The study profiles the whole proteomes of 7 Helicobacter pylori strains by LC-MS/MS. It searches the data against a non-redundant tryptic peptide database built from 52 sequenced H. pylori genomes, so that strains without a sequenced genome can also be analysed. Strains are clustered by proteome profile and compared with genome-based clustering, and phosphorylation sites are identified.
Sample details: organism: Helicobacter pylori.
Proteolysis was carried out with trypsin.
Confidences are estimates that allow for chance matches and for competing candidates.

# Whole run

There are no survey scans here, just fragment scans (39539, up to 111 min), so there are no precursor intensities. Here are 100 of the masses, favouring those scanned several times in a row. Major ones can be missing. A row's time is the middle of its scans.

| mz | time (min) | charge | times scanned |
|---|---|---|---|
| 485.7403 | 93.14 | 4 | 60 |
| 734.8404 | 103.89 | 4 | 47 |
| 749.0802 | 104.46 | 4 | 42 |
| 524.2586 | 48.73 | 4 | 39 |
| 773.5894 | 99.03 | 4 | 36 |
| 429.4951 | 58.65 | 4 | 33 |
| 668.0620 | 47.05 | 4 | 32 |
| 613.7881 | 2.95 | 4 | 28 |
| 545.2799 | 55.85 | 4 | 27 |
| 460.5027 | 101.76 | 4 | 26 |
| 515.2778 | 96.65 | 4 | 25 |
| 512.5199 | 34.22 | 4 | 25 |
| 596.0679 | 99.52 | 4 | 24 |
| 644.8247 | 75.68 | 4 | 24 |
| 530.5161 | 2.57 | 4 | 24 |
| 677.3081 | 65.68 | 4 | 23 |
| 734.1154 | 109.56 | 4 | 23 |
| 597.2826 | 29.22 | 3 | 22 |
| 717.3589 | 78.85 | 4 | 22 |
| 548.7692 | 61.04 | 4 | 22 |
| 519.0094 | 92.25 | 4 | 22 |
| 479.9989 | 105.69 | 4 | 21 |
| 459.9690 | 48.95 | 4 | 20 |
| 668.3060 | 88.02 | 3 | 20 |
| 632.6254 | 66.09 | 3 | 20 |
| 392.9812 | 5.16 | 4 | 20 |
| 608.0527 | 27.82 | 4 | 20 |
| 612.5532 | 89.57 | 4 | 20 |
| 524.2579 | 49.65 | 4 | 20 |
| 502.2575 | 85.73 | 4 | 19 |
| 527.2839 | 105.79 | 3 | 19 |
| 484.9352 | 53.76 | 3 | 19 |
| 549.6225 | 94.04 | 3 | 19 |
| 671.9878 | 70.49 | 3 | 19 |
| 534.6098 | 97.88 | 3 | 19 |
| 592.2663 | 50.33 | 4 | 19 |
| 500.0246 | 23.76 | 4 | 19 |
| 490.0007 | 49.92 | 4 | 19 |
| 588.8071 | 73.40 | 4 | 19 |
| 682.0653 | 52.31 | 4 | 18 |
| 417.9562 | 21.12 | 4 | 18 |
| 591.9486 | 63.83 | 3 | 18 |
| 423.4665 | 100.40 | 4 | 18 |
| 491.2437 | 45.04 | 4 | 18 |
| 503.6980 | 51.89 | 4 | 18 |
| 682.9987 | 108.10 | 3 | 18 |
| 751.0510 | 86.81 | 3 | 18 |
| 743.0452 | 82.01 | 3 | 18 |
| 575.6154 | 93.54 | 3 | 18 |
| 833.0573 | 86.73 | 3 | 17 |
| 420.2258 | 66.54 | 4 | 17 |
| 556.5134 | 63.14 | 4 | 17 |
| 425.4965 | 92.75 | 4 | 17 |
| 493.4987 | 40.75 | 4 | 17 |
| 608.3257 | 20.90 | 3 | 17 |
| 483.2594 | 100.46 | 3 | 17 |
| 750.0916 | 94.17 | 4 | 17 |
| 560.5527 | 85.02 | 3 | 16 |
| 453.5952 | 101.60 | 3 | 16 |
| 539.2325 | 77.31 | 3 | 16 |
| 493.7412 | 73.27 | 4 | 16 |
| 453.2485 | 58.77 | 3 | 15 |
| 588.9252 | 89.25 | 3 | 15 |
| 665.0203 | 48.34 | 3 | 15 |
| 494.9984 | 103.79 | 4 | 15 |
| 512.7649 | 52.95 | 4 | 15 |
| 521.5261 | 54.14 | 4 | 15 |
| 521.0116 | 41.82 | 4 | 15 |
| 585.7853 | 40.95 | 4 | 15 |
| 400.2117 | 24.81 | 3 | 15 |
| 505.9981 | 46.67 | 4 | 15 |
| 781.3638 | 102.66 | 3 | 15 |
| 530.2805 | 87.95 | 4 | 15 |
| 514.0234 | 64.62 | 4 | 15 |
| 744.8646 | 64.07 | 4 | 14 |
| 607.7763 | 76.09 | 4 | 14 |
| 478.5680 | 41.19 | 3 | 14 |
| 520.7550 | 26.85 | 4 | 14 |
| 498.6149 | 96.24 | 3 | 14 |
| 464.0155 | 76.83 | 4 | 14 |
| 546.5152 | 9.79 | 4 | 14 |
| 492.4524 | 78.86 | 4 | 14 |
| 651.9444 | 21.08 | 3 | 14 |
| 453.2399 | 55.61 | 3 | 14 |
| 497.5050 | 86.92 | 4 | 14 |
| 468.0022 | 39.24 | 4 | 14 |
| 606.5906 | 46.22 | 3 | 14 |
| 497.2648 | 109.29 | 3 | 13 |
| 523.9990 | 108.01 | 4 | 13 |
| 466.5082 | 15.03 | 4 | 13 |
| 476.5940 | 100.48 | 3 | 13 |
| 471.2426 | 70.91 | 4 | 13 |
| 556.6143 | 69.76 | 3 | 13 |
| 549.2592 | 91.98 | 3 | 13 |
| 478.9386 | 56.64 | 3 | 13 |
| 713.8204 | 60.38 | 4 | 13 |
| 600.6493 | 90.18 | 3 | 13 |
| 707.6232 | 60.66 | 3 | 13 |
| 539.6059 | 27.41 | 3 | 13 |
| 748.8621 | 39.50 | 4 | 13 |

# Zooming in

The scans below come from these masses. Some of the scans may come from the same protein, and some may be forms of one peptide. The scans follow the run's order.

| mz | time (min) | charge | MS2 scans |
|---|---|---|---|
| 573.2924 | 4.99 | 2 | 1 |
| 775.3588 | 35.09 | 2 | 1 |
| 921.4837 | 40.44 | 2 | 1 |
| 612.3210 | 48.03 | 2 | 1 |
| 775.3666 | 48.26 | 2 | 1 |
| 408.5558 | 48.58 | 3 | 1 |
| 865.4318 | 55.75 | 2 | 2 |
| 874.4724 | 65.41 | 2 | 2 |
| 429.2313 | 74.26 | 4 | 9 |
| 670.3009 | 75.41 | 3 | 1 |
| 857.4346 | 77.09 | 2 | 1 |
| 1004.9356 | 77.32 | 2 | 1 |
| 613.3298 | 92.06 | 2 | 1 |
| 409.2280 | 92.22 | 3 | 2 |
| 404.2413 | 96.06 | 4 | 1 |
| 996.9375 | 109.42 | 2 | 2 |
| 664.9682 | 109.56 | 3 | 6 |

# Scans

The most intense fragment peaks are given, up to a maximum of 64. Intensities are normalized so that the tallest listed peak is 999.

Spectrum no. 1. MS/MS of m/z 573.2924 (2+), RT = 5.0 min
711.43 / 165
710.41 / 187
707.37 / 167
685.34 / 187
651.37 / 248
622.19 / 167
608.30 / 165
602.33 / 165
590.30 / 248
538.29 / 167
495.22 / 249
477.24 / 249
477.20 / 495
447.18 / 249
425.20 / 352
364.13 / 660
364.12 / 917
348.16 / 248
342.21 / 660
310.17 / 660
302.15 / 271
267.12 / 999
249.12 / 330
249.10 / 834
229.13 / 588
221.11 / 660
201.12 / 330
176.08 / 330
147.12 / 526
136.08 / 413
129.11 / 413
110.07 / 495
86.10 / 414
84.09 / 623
Leading candidate: EHDILLDYK
Confidence: firm
From: DNA replication regulator family protein (HG562_06025, A0AAE4W849)
Ions assigned: 110.07: immonium H | 136.08: immonium Y | 147.12: y1 | 249.10: b2-H2O | 267.12: b2 | 310.17: y2 | 364.13: b3-H2O | 425.20: y3 | 477.20: b4-H2O | 495.22: b4 | 538.29: y4 | 590.30: b5-H2O | 608.30: b5 | 651.37: y5

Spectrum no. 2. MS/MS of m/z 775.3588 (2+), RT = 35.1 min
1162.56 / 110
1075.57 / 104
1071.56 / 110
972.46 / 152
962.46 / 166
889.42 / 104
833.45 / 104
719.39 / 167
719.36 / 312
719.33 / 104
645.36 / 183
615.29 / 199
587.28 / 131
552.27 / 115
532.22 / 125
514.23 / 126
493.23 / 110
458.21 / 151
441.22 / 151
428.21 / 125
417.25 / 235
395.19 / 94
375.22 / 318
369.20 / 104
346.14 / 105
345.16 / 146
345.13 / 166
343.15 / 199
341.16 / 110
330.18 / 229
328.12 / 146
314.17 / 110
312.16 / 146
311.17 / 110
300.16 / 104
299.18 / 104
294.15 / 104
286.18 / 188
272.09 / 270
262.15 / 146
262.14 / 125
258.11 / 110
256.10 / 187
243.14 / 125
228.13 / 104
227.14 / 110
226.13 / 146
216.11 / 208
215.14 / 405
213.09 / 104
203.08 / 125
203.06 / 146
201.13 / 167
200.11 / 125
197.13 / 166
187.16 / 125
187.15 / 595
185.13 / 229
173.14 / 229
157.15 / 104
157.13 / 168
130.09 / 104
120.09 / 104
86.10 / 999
Leading candidate: TIAEVM(ox)EDIDAQAK
Confidence: good
From: ABC transporter substrate-binding protein (HG562_07875, A0AAE7TS00)
Ions assigned: 130.09: y1-NH3 | 187.15: a2 | 197.13: b2-H2O | 215.14: b2 | 286.18: b3 | 417.25: y4 | 645.36: y6 | 972.46: y9-CH4SO

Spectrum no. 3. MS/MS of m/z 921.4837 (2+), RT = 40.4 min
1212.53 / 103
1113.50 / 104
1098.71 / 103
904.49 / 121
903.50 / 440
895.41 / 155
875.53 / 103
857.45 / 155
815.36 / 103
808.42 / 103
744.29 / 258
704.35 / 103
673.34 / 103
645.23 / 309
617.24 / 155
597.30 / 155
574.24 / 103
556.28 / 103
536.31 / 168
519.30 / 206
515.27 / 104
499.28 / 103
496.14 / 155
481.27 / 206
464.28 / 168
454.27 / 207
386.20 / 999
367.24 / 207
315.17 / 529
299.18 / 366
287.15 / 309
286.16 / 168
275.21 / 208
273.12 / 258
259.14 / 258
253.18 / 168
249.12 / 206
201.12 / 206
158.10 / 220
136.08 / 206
Leading candidate: SMSSDHVAALNVELLKK
Confidence: good
From: ABC transporter substrate-binding protein (HG562_07875, A0AAE7TS00)
Ions assigned: 275.21: y2 | 617.24: a6 | 645.23: b6 | 744.29: b7 | 815.36: b8 | 1098.71: y10 | 1113.50: b11 | 1212.53: b12

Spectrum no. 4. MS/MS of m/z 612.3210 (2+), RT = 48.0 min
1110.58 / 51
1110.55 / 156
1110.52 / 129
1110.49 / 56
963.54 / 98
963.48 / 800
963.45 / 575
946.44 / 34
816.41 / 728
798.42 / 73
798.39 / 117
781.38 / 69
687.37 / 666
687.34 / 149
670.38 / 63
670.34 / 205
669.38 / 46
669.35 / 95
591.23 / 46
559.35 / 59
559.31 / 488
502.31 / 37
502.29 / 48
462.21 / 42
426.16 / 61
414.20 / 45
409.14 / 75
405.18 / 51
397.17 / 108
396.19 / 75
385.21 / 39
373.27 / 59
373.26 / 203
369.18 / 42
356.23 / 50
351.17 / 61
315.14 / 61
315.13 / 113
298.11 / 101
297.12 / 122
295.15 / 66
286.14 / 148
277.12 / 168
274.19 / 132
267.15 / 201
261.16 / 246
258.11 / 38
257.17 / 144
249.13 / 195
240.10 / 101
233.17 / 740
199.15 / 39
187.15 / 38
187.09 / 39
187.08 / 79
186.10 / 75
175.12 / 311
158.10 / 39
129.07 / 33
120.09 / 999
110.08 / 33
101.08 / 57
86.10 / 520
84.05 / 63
Leading candidate: IFFEQGEVVR
Confidence: firm
From: Transcription termination/antitermination protein NusG (nusG, P55976)
Ions assigned: 158.10: y1-NH3 | 175.12: y1 | 199.15: internal VV | 233.17: a2 | 240.10: internal EQ-H2O | 249.13: internal FE-CO | 257.17: y2-NH3 | 258.11: internal EQ | 261.16: b2 | 274.19: y2 | 277.12: internal FE | 286.14: internal GEV | 297.12: internal EQG-H2O | 315.13: internal EQG | 356.23: y3-NH3 | 373.26: y3 | 385.21: internal GEVV | 405.18: internal FEQ | 414.20: internal QGEV | 502.31: y4 | 559.31: y5 | 669.35: y6-H2O | 670.34: y6-NH3 | 687.37: y6 | 798.42: y7-H2O | 816.41: y7 | 946.44: y8-NH3 | 963.48: y8 | 1110.55: y9

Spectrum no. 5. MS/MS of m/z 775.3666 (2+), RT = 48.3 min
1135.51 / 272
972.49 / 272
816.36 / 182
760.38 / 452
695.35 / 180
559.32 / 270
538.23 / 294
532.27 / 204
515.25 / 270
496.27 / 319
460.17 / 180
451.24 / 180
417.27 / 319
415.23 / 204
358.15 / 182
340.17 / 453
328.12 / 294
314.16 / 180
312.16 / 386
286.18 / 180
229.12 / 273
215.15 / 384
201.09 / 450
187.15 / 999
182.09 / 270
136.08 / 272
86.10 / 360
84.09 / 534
Leading candidate: TIAEVM(ox)EDIDAQAK
Confidence: good
From: ABC transporter substrate-binding protein (HG562_07875, A0AAE7TS00)
Ions assigned: 187.15: a2 | 286.18: b3 | 415.23: b4 | 496.27: b5-H2O | 515.25: y5-NH3 | 532.27: y5 | 760.38: y7 | 1135.51: y10

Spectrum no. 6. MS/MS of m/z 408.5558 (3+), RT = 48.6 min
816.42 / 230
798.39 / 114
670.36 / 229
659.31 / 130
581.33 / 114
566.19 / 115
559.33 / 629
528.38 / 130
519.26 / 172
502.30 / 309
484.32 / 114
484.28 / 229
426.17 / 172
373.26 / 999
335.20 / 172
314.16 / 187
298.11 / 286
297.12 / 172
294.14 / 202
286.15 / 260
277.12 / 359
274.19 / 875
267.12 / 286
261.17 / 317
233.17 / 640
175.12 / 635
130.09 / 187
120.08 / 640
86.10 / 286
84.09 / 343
Same neutral mass as scan 4, at another charge. Recurring here: scan 4's b2, y1, y2, y3, y4 and y7.
Leading candidate: IFFEQGEVVR
Confidence: firm
From: Transcription termination/antitermination protein NusG (nusG, P55976)
Ions assigned: 120.08: immonium F | 175.12: y1 | 233.17: a2 | 261.17: b2 | 274.19: y2 | 277.12: internal FE | 335.20: y6-H2O²⁺ | 373.26: y3 | 484.28: y4-H2O | 502.30: y4 | 519.26: b4-H2O | 559.33: y5 | 670.36: y6-NH3 | 816.42: y7

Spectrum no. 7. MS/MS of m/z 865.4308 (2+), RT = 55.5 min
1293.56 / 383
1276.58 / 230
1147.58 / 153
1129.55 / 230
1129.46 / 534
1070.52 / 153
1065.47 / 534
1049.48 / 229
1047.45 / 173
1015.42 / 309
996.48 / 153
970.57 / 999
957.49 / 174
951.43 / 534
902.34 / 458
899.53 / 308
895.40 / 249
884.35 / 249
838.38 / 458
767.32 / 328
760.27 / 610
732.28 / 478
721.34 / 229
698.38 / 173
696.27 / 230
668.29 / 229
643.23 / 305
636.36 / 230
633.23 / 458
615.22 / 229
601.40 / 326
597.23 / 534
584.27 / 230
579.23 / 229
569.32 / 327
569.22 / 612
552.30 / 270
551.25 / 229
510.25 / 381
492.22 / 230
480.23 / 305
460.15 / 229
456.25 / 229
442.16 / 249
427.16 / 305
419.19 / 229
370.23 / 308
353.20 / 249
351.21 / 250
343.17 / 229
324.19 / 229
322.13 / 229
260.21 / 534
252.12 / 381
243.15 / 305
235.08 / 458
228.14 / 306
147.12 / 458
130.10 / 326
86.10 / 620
Leading candidate: SM(ox)SSDHVAALNVELLK
Confidence: good
From: ABC transporter substrate-binding protein (HG562_07875, A0AAE7TS00)
Ions assigned: 147.12: y1 | 235.08: b2 | 460.15: b5-CH4SO | 696.27: b7-CH4SO | 698.38: y6-NH3 | 732.28: a7 | 760.27: b7 | 767.32: b8-CH4SO | 884.35: b9-H2O | 899.53: y8 | 902.34: b9 | 951.43: b10-CH4SO | 970.57: y9 | 1015.42: b10 | 1065.47: b11-CH4SO | 1129.46: b11

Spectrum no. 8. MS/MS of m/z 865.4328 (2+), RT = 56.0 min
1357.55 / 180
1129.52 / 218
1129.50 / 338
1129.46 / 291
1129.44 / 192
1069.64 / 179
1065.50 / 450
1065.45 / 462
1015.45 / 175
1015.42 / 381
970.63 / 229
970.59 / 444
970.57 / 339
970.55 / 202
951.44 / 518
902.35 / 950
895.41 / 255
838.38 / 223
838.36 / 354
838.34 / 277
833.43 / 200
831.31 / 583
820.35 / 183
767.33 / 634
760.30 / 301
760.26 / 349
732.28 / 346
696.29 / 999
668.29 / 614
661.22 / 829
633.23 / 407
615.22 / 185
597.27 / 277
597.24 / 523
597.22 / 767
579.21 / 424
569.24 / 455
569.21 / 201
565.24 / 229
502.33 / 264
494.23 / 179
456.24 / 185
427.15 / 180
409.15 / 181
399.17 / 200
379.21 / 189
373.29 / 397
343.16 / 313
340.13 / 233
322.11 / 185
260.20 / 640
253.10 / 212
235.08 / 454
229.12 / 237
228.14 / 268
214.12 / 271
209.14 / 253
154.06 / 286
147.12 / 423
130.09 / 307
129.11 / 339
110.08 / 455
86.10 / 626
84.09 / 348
The same precursor as scan 7. Shared peaks include that scan's b2, b9, y1 and y9.
Leading candidate: SM(ox)SSDHVAALNVELLK
Confidence: firm
From: ABC transporter substrate-binding protein (HG562_07875, A0AAE7TS00)
Ions assigned: 147.12: y1 | 235.08: b2 | 260.20: y2 | 322.11: b3 | 340.13: internal SDH | 343.16: internal NVE | 373.29: y3 | 379.21: internal HVAA | 409.15: b4 | 427.15: internal SSDH | 502.33: y4 | 565.24: b11²⁺ | 633.23: a6 | 661.22: b6 | 696.29: b7-CH4SO | 760.30: b7 | 767.33: b8-CH4SO | 831.31: b8 | 838.36: b9-CH4SO | 902.35: b9 | 951.44: b10-CH4SO | 970.59: y9 | 1015.45: b10 | 1065.50: b11-CH4SO | 1069.64: y10 | 1129.50: b11 | 1357.55: b13

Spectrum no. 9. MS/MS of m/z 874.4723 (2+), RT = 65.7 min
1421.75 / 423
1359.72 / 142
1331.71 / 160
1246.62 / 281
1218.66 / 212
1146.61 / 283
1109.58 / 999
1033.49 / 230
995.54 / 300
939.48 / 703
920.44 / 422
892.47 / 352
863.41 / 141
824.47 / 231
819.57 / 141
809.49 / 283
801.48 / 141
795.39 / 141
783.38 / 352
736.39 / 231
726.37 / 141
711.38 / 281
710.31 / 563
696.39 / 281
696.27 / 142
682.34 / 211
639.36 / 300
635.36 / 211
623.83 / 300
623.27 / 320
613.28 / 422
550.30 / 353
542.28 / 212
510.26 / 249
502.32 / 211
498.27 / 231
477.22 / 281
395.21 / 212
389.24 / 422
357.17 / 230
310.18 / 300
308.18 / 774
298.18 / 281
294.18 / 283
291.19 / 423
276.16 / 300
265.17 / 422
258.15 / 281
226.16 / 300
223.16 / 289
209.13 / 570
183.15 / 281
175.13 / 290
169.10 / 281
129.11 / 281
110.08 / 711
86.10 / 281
Leading candidate: KPTPLSEADIGHILEK
Confidence: firm
From: Transcription termination/antitermination protein NusG (nusG, P55976)
Ions assigned: 209.13: b2-NH3 | 226.16: b2 | 258.15: y2-H2O | 276.16: y2 | 310.18: b3-NH3 | 357.17: internal ADIG | 389.24: y3 | 498.27: y9²⁺ | 502.32: y4 | 613.28: internal PLSEAD | 623.83: b12²⁺ | 639.36: y5 | 696.39: y6 | 711.38: y13²⁺ | 736.39: b7-NH3 | 809.49: y7 | 824.47: b8 | 939.48: b9 | 995.54: y9 | 1109.58: b11 | 1246.62: b12 | 1331.71: a13 | 1359.72: b13 | 1421.75: y13

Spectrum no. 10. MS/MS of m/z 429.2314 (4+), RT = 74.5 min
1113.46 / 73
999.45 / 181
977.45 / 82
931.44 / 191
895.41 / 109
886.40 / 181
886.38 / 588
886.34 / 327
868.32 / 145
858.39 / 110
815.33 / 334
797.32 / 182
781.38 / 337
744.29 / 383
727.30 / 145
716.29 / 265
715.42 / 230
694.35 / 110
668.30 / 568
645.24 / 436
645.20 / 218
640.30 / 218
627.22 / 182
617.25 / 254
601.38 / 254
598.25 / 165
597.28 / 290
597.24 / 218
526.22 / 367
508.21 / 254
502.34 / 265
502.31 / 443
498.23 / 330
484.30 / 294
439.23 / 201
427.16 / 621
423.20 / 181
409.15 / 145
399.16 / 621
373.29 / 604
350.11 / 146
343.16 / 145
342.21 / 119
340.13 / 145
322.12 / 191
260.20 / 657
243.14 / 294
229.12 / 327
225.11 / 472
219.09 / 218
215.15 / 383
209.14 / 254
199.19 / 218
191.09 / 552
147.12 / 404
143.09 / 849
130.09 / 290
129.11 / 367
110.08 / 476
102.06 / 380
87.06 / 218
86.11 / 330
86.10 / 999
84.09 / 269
Against scan 8, the neutral mass is about 15.95 Da lighter. The peaks in common include that scan's y1, y2 and y3.
Leading candidate: SMSSDHVAALNVELLK
Confidence: firm
From: ABC transporter substrate-binding protein (HG562_07875, A0AAE7TS00)
Ions assigned: 130.09: y1-NH3 | 147.12: y1 | 191.09: a2 | 260.20: y2 | 343.16: internal NVE | 373.29: y3 | 399.16: b8-H2O²⁺ | 423.20: internal DHVA | 427.16: internal SSDH | 484.30: y4-H2O | 502.31: y4 | 598.25: b12-NH3²⁺ | 601.38: y5 | 627.22: b6-H2O | 645.24: b6 | 715.42: y6 | 716.29: a7 | 744.29: b7 | 797.32: b8-H2O | 815.33: b8 | 868.32: b9-H2O | 886.38: b9 | 999.45: b10 | 1113.46: b11

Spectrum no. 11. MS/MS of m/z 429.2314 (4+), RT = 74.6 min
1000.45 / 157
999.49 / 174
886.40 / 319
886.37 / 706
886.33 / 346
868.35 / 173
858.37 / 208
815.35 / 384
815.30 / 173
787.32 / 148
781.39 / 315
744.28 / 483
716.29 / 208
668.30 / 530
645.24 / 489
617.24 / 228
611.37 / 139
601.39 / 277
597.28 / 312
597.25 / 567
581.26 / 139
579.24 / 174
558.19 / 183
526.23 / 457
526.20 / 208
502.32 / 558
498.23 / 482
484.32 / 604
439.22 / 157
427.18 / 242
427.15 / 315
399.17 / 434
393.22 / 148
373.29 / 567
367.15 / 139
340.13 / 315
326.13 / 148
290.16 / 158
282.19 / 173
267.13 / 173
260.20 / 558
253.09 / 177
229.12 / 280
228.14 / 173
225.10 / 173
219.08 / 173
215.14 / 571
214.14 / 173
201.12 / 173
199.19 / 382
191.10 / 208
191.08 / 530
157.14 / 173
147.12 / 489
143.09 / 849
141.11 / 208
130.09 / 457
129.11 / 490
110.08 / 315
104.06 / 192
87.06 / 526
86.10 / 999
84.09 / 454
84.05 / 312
Same precursor as scan 10 and at about the same time. Recurring here: scan 10's b6, b7, b8, b9, y2, y3, y4 and y5.
Leading candidate: SMSSDHVAALNVELLK
Confidence: firm
From: ABC transporter substrate-binding protein (HG562_07875, A0AAE7TS00)
Ions assigned: 130.09: y1-NH3 | 191.08: a2 | 219.08: b2 | 260.20: y2 | 340.13: internal SDH | 373.29: y3 | 399.17: b8-H2O²⁺ | 484.32: y4-H2O | 502.32: y4 | 601.39: y5 | 617.24: a6 | 645.24: b6 | 744.28: b7 | 815.35: b8 | 868.35: b9-H2O | 886.37: b9 | 999.49: b10

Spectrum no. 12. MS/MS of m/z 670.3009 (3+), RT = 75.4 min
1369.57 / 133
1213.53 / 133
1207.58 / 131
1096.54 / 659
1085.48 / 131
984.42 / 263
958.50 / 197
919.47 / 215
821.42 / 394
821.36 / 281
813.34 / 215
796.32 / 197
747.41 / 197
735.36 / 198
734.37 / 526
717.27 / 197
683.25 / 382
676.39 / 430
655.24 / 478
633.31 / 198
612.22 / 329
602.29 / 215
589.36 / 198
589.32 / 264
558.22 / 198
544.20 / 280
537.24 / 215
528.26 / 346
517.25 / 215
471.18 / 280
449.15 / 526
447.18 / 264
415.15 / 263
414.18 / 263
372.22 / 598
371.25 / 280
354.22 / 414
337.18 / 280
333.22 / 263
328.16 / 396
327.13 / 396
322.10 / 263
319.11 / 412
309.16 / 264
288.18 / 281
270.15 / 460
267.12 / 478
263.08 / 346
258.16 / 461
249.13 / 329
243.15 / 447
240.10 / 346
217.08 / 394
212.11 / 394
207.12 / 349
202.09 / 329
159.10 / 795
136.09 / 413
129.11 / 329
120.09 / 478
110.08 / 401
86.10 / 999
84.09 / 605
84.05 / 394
Leading candidate: M(ox)DWYAIQTYSGSEQSVK
Confidence: good
From: Transcription termination/antitermination protein NusG (nusG, P55976)
Ions assigned: 129.11: y1-H2O | 263.08: b2 | 333.22: y3 | 449.15: b3 | 612.22: b4 | 683.25: b5 | 734.37: y7 | 796.32: b6 | 821.42: y8 | 1085.48: y10 | 1213.53: y11

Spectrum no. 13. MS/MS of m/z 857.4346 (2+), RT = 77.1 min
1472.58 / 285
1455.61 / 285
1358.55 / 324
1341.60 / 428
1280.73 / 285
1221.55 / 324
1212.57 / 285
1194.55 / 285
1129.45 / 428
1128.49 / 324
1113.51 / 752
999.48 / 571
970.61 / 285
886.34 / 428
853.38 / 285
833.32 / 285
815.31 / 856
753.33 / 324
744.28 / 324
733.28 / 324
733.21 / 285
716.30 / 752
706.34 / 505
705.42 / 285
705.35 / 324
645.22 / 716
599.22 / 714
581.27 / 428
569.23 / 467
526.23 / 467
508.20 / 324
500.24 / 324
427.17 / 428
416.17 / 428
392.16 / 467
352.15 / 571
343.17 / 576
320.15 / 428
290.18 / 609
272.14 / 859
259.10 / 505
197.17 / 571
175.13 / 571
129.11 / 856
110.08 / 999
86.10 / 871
Against scan 8, this peptide measures about 16.00 Da lighter. Recurring here: that scan's y9. Moved by the same mass: scan 8's b6 to 645.22, b8 to 815.31, b9 to 886.34, b11 to 1113.51.
Leading candidate: SMSSDHVAALNVELLK
Confidence: firm
From: ABC transporter substrate-binding protein (HG562_07875, A0AAE7TS00)
Ions assigned: 500.24: b10²⁺ | 645.22: b6 | 716.30: a7 | 744.28: b7 | 815.31: b8 | 886.34: b9 | 970.61: y9 | 999.48: b10 | 1113.51: b11 | 1194.55: b12-H2O | 1212.57: b12 | 1341.60: b13

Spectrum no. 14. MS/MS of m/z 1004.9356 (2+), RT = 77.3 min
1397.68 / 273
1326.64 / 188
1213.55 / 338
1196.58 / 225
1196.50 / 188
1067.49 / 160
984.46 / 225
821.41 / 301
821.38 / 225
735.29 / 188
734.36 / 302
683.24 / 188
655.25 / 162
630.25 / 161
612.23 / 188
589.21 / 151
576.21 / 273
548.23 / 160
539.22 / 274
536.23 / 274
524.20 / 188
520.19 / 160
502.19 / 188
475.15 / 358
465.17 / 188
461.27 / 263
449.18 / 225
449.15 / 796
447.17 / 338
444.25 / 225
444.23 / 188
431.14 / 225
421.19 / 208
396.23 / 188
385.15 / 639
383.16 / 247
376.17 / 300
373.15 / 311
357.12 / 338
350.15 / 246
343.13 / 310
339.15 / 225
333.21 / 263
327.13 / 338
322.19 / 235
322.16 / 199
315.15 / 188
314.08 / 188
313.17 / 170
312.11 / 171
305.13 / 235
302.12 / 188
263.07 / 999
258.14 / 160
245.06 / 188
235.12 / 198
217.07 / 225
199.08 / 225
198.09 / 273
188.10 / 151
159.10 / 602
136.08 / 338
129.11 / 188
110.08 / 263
Same neutral mass as scan 12, at another charge, but 2 min later. Recurring here: scan 12's b2, b3, b4, b5, y3, y7, y8 and y11.
Leading candidate: M(ox)DWYAIQTYSGSEQSVK
Confidence: firm
From: Transcription termination/antitermination protein NusG (nusG, P55976)
Ions assigned: 245.06: b2-H2O | 263.07: b2 | 333.21: y3 | 385.15: b3-CH4SO | 421.19: internal WYA | 431.14: b3-H2O | 444.25: y4-NH3 | 449.15: b3 | 461.27: y4 | 612.23: b4 | 655.25: a5 | 683.24: b5 | 734.36: y7 | 821.41: y8 | 984.46: y9 | 1067.49: y10-H2O | 1213.55: y11 | 1326.64: y12 | 1397.68: y13

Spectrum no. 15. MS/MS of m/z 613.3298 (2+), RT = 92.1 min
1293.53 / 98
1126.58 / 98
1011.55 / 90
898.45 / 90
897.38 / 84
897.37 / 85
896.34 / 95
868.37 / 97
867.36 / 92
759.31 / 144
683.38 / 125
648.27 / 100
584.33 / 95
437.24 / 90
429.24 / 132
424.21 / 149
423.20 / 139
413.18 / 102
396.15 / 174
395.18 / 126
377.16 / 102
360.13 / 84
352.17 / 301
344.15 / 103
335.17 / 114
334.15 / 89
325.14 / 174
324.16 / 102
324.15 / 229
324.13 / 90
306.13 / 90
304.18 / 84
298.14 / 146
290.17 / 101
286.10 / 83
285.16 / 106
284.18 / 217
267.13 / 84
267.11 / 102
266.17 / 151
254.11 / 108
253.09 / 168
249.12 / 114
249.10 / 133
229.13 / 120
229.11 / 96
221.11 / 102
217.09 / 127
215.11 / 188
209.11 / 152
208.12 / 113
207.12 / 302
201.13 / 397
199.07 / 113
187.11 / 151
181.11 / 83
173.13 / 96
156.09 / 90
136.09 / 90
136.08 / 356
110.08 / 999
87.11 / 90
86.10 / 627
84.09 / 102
Leading candidate: VDLDTVLWHK
Confidence: good
From: Transcription termination/antitermination protein NusG (nusG, P55976)
Ions assigned: 187.11: a2 | 215.11: b2 | 284.18: y2 | 898.45: y7 | 1011.55: y8 | 1126.58: y9

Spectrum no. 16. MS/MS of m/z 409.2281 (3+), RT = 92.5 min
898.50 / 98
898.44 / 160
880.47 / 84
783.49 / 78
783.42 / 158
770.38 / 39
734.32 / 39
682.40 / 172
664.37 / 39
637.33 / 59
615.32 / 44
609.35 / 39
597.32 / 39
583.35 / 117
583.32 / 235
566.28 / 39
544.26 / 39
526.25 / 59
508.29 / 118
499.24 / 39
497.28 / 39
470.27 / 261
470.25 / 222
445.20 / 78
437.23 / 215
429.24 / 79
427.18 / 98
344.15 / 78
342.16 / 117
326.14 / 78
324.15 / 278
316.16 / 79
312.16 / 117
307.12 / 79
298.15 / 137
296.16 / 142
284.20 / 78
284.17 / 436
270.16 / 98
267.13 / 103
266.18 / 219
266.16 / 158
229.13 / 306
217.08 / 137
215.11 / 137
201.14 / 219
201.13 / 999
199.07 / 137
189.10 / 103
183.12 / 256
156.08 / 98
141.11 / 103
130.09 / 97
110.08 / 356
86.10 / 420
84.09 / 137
Leading candidate: VDLDTVLWHK
Confidence: firm
From: Transcription termination/antitermination protein NusG (nusG, P55976)
Ions assigned: 215.11: b2 | 266.16: y2-H2O | 284.17: y2 | 470.25: y3 | 497.28: y8-H2O²⁺ | 526.25: b5-H2O | 544.26: b5 | 583.32: y4 | 682.40: y5 | 880.47: y7-H2O | 898.50: y7

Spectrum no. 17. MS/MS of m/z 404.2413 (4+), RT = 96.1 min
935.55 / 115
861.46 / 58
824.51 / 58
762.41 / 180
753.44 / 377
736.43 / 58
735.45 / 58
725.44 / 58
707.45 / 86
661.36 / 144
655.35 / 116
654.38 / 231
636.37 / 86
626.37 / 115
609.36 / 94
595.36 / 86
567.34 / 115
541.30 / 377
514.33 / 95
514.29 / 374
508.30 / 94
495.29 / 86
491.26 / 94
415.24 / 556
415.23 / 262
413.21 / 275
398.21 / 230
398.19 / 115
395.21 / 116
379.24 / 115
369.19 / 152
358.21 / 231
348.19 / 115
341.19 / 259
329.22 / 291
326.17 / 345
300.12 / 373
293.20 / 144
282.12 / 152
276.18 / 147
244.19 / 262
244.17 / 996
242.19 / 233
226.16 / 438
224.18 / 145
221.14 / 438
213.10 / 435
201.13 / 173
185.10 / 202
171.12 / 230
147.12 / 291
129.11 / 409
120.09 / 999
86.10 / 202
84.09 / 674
Leading candidate: KLSPDLVVTFVGNPK
Confidence: firm
From: ABC transporter substrate-binding protein (HG562_07875, A0AAE7TS00)
Ions assigned: 224.18: b2-H2O | 242.19: b2 | 244.17: y2 | 300.12: internal SPD | 326.17: internal PDL | 329.22: b3 | 341.19: y3-NH3 | 348.19: internal VTF | 358.21: y3 | 398.21: y4-NH3 | 415.23: y4 | 514.29: y5 | 541.30: b5 | 636.37: b6-H2O | 654.38: b6 | 661.36: y6 | 725.44: a7 | 735.45: b7-H2O | 736.43: b7-NH3 | 753.44: b7 | 762.41: y7 | 861.46: y8 | 935.55: b9-H2O

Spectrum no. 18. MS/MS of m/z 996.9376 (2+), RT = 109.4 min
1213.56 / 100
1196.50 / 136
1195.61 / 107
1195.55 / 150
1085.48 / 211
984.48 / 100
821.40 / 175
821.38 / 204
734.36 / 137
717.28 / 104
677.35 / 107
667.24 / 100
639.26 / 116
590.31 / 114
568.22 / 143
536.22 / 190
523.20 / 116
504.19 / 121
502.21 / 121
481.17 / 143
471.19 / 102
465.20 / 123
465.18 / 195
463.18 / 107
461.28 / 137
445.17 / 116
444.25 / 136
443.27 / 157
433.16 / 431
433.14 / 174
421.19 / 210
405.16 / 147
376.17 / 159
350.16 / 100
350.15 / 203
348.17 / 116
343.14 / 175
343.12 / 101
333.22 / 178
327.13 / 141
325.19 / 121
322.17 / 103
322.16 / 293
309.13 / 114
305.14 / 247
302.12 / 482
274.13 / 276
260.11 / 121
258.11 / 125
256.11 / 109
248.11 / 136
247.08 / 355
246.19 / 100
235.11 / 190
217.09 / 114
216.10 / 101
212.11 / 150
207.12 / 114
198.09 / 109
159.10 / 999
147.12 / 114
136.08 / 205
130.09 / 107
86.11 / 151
Against scan 14, this peptide measures about 16.00 Da lighter. The peaks in common include that scan's y3, y4, y7, y8 and y11. Shifted by that mass: scan 14's b2 to 247.08, b3 to 433.16, b5 to 667.24.
Leading candidate: MDWYAIQTYSGSEQSVK
Confidence: firm
From: Transcription termination/antitermination protein NusG (nusG, P55976)
Ions assigned: 130.09: y1-NH3 | 147.12: y1 | 246.19: y2 | 247.08: b2 | 333.22: y3 | 405.16: a3 | 421.19: internal WYA | 433.16: b3 | 443.27: y4-H2O | 444.25: y4-NH3 | 461.28: y4 | 465.18: internal DWY | 536.22: internal DWYA | 590.31: y5 | 639.26: a5 | 667.24: b5 | 677.35: y6 | 734.36: y7 | 821.40: y8 | 984.48: y9 | 1085.48: y10 | 1195.55: y11-H2O | 1196.50: y11-NH3 | 1213.56: y11

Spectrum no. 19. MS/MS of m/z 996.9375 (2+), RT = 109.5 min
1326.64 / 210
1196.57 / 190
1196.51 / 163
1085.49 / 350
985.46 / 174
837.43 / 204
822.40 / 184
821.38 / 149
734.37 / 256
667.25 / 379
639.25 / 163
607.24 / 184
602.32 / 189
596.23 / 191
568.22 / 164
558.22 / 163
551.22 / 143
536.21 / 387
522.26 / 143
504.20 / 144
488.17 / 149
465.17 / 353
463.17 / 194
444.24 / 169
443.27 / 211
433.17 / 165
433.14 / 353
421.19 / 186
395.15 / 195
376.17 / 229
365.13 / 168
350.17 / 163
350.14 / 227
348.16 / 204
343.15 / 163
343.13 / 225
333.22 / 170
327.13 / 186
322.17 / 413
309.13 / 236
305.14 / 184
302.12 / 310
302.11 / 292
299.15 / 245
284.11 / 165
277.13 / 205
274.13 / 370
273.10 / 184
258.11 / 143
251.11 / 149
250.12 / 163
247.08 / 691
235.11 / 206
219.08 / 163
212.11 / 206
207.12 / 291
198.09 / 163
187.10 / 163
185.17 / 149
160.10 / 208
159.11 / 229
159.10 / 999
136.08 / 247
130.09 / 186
Same precursor as scan 18 and at about the same time. Recurring here: that scan's b2, b5, y3, y7 and y10.
Leading candidate: MDWYAIQTYSGSEQSVK
Confidence: firm
From: Transcription termination/antitermination protein NusG (nusG, P55976)
Ions assigned: 219.08: a2 | 247.08: b2 | 333.22: y3 | 395.15: internal YSGS | 421.19: internal WYA | 433.14: b3 | 443.27: y4-H2O | 444.24: y4-NH3 | 465.17: internal DWY | 536.21: internal DWYA | 568.22: a4 | 596.23: b4 | 639.25: a5 | 667.25: b5 | 734.37: y7 | 821.38: y8 | 1085.49: y10 | 1196.57: y11-NH3 | 1326.64: y12

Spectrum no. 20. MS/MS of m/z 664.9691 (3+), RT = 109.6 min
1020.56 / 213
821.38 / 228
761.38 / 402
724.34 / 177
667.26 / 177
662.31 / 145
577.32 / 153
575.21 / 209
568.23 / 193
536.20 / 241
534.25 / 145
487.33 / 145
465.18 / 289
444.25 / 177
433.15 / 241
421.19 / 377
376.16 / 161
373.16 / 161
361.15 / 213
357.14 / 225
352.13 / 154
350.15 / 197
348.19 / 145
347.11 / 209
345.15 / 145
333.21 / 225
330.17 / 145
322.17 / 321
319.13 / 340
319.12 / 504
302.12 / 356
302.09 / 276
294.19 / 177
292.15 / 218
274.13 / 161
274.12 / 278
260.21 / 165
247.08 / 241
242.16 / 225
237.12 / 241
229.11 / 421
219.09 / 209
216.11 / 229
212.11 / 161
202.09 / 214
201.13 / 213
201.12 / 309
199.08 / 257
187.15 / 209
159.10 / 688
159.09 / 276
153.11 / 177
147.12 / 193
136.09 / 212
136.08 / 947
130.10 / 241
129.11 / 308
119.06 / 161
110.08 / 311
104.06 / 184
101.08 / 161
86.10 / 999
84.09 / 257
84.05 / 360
Same neutral mass as scan 19, at another charge and at about the same time. The peaks in common include that scan's b2, b3, b5, y3 and y8.
Leading candidate: MDWYAIQTYSGSEQSVK
Confidence: good
From: Transcription termination/antitermination protein NusG (nusG, P55976)
Ions assigned: 159.09: immonium W | 219.09: a2 | 247.08: b2 | 330.17: y6-H2O²⁺ | 333.21: y3 | 433.15: b3 | 444.25: y4-NH3 | 534.25: y10-H2O²⁺ | 667.26: b5 | 821.38: y8

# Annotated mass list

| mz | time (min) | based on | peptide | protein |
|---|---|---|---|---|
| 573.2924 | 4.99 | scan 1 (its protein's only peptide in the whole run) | EHDILLDYK | DNA replication regulator family protein (A0AAE4W849) (rests on one peptide) |
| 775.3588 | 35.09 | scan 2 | TIAEVM(ox)EDIDAQAK | ABC transporter substrate-binding protein (A0AAE7TS00) |
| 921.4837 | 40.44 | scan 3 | SMSSDHVAALNVELLKK | ABC transporter substrate-binding protein (A0AAE7TS00) |
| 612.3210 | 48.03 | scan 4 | IFFEQGEVVR | nusG |
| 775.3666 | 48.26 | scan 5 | TIAEVM(ox)EDIDAQAK | ABC transporter substrate-binding protein (A0AAE7TS00) |
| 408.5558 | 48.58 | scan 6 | IFFEQGEVVR | nusG |
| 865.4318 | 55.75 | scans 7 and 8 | SM(ox)SSDHVAALNVELLK | ABC transporter substrate-binding protein (A0AAE7TS00) |
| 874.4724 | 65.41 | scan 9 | KPTPLSEADIGHILEK | nusG |
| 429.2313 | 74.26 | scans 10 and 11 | SMSSDHVAALNVELLK | ABC transporter substrate-binding protein (A0AAE7TS00) |
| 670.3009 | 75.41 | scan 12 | M(ox)DWYAIQTYSGSEQSVK | nusG |
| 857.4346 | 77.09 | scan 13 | SMSSDHVAALNVELLK | ABC transporter substrate-binding protein (A0AAE7TS00) |
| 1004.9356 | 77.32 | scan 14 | M(ox)DWYAIQTYSGSEQSVK | nusG |
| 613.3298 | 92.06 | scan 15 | VDLDTVLWHK | nusG |
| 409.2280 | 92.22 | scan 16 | VDLDTVLWHK | nusG |
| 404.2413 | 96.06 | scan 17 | KLSPDLVVTFVGNPK | ABC transporter substrate-binding protein (A0AAE7TS00) |
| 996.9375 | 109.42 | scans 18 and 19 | MDWYAIQTYSGSEQSVK | nusG |
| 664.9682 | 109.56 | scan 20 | MDWYAIQTYSGSEQSVK | nusG |

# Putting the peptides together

- Scans 2, 3, 5, 7, 8, 10, 11, 13 and 17: 4 peptides of ABC transporter substrate-binding protein (HG562_07875, A0AAE7TS00). These scans cover residues 96-126 and 145-158 of its 333 residues.
- Scans 4, 6, 9, 12, 14, 15, 16, 18, 19 and 20: 4 peptides of Transcription termination/antitermination protein NusG (nusG, P55976). These scans cover residues 2-18, 69-78, 94-109 and 120-129 of its 176 residues.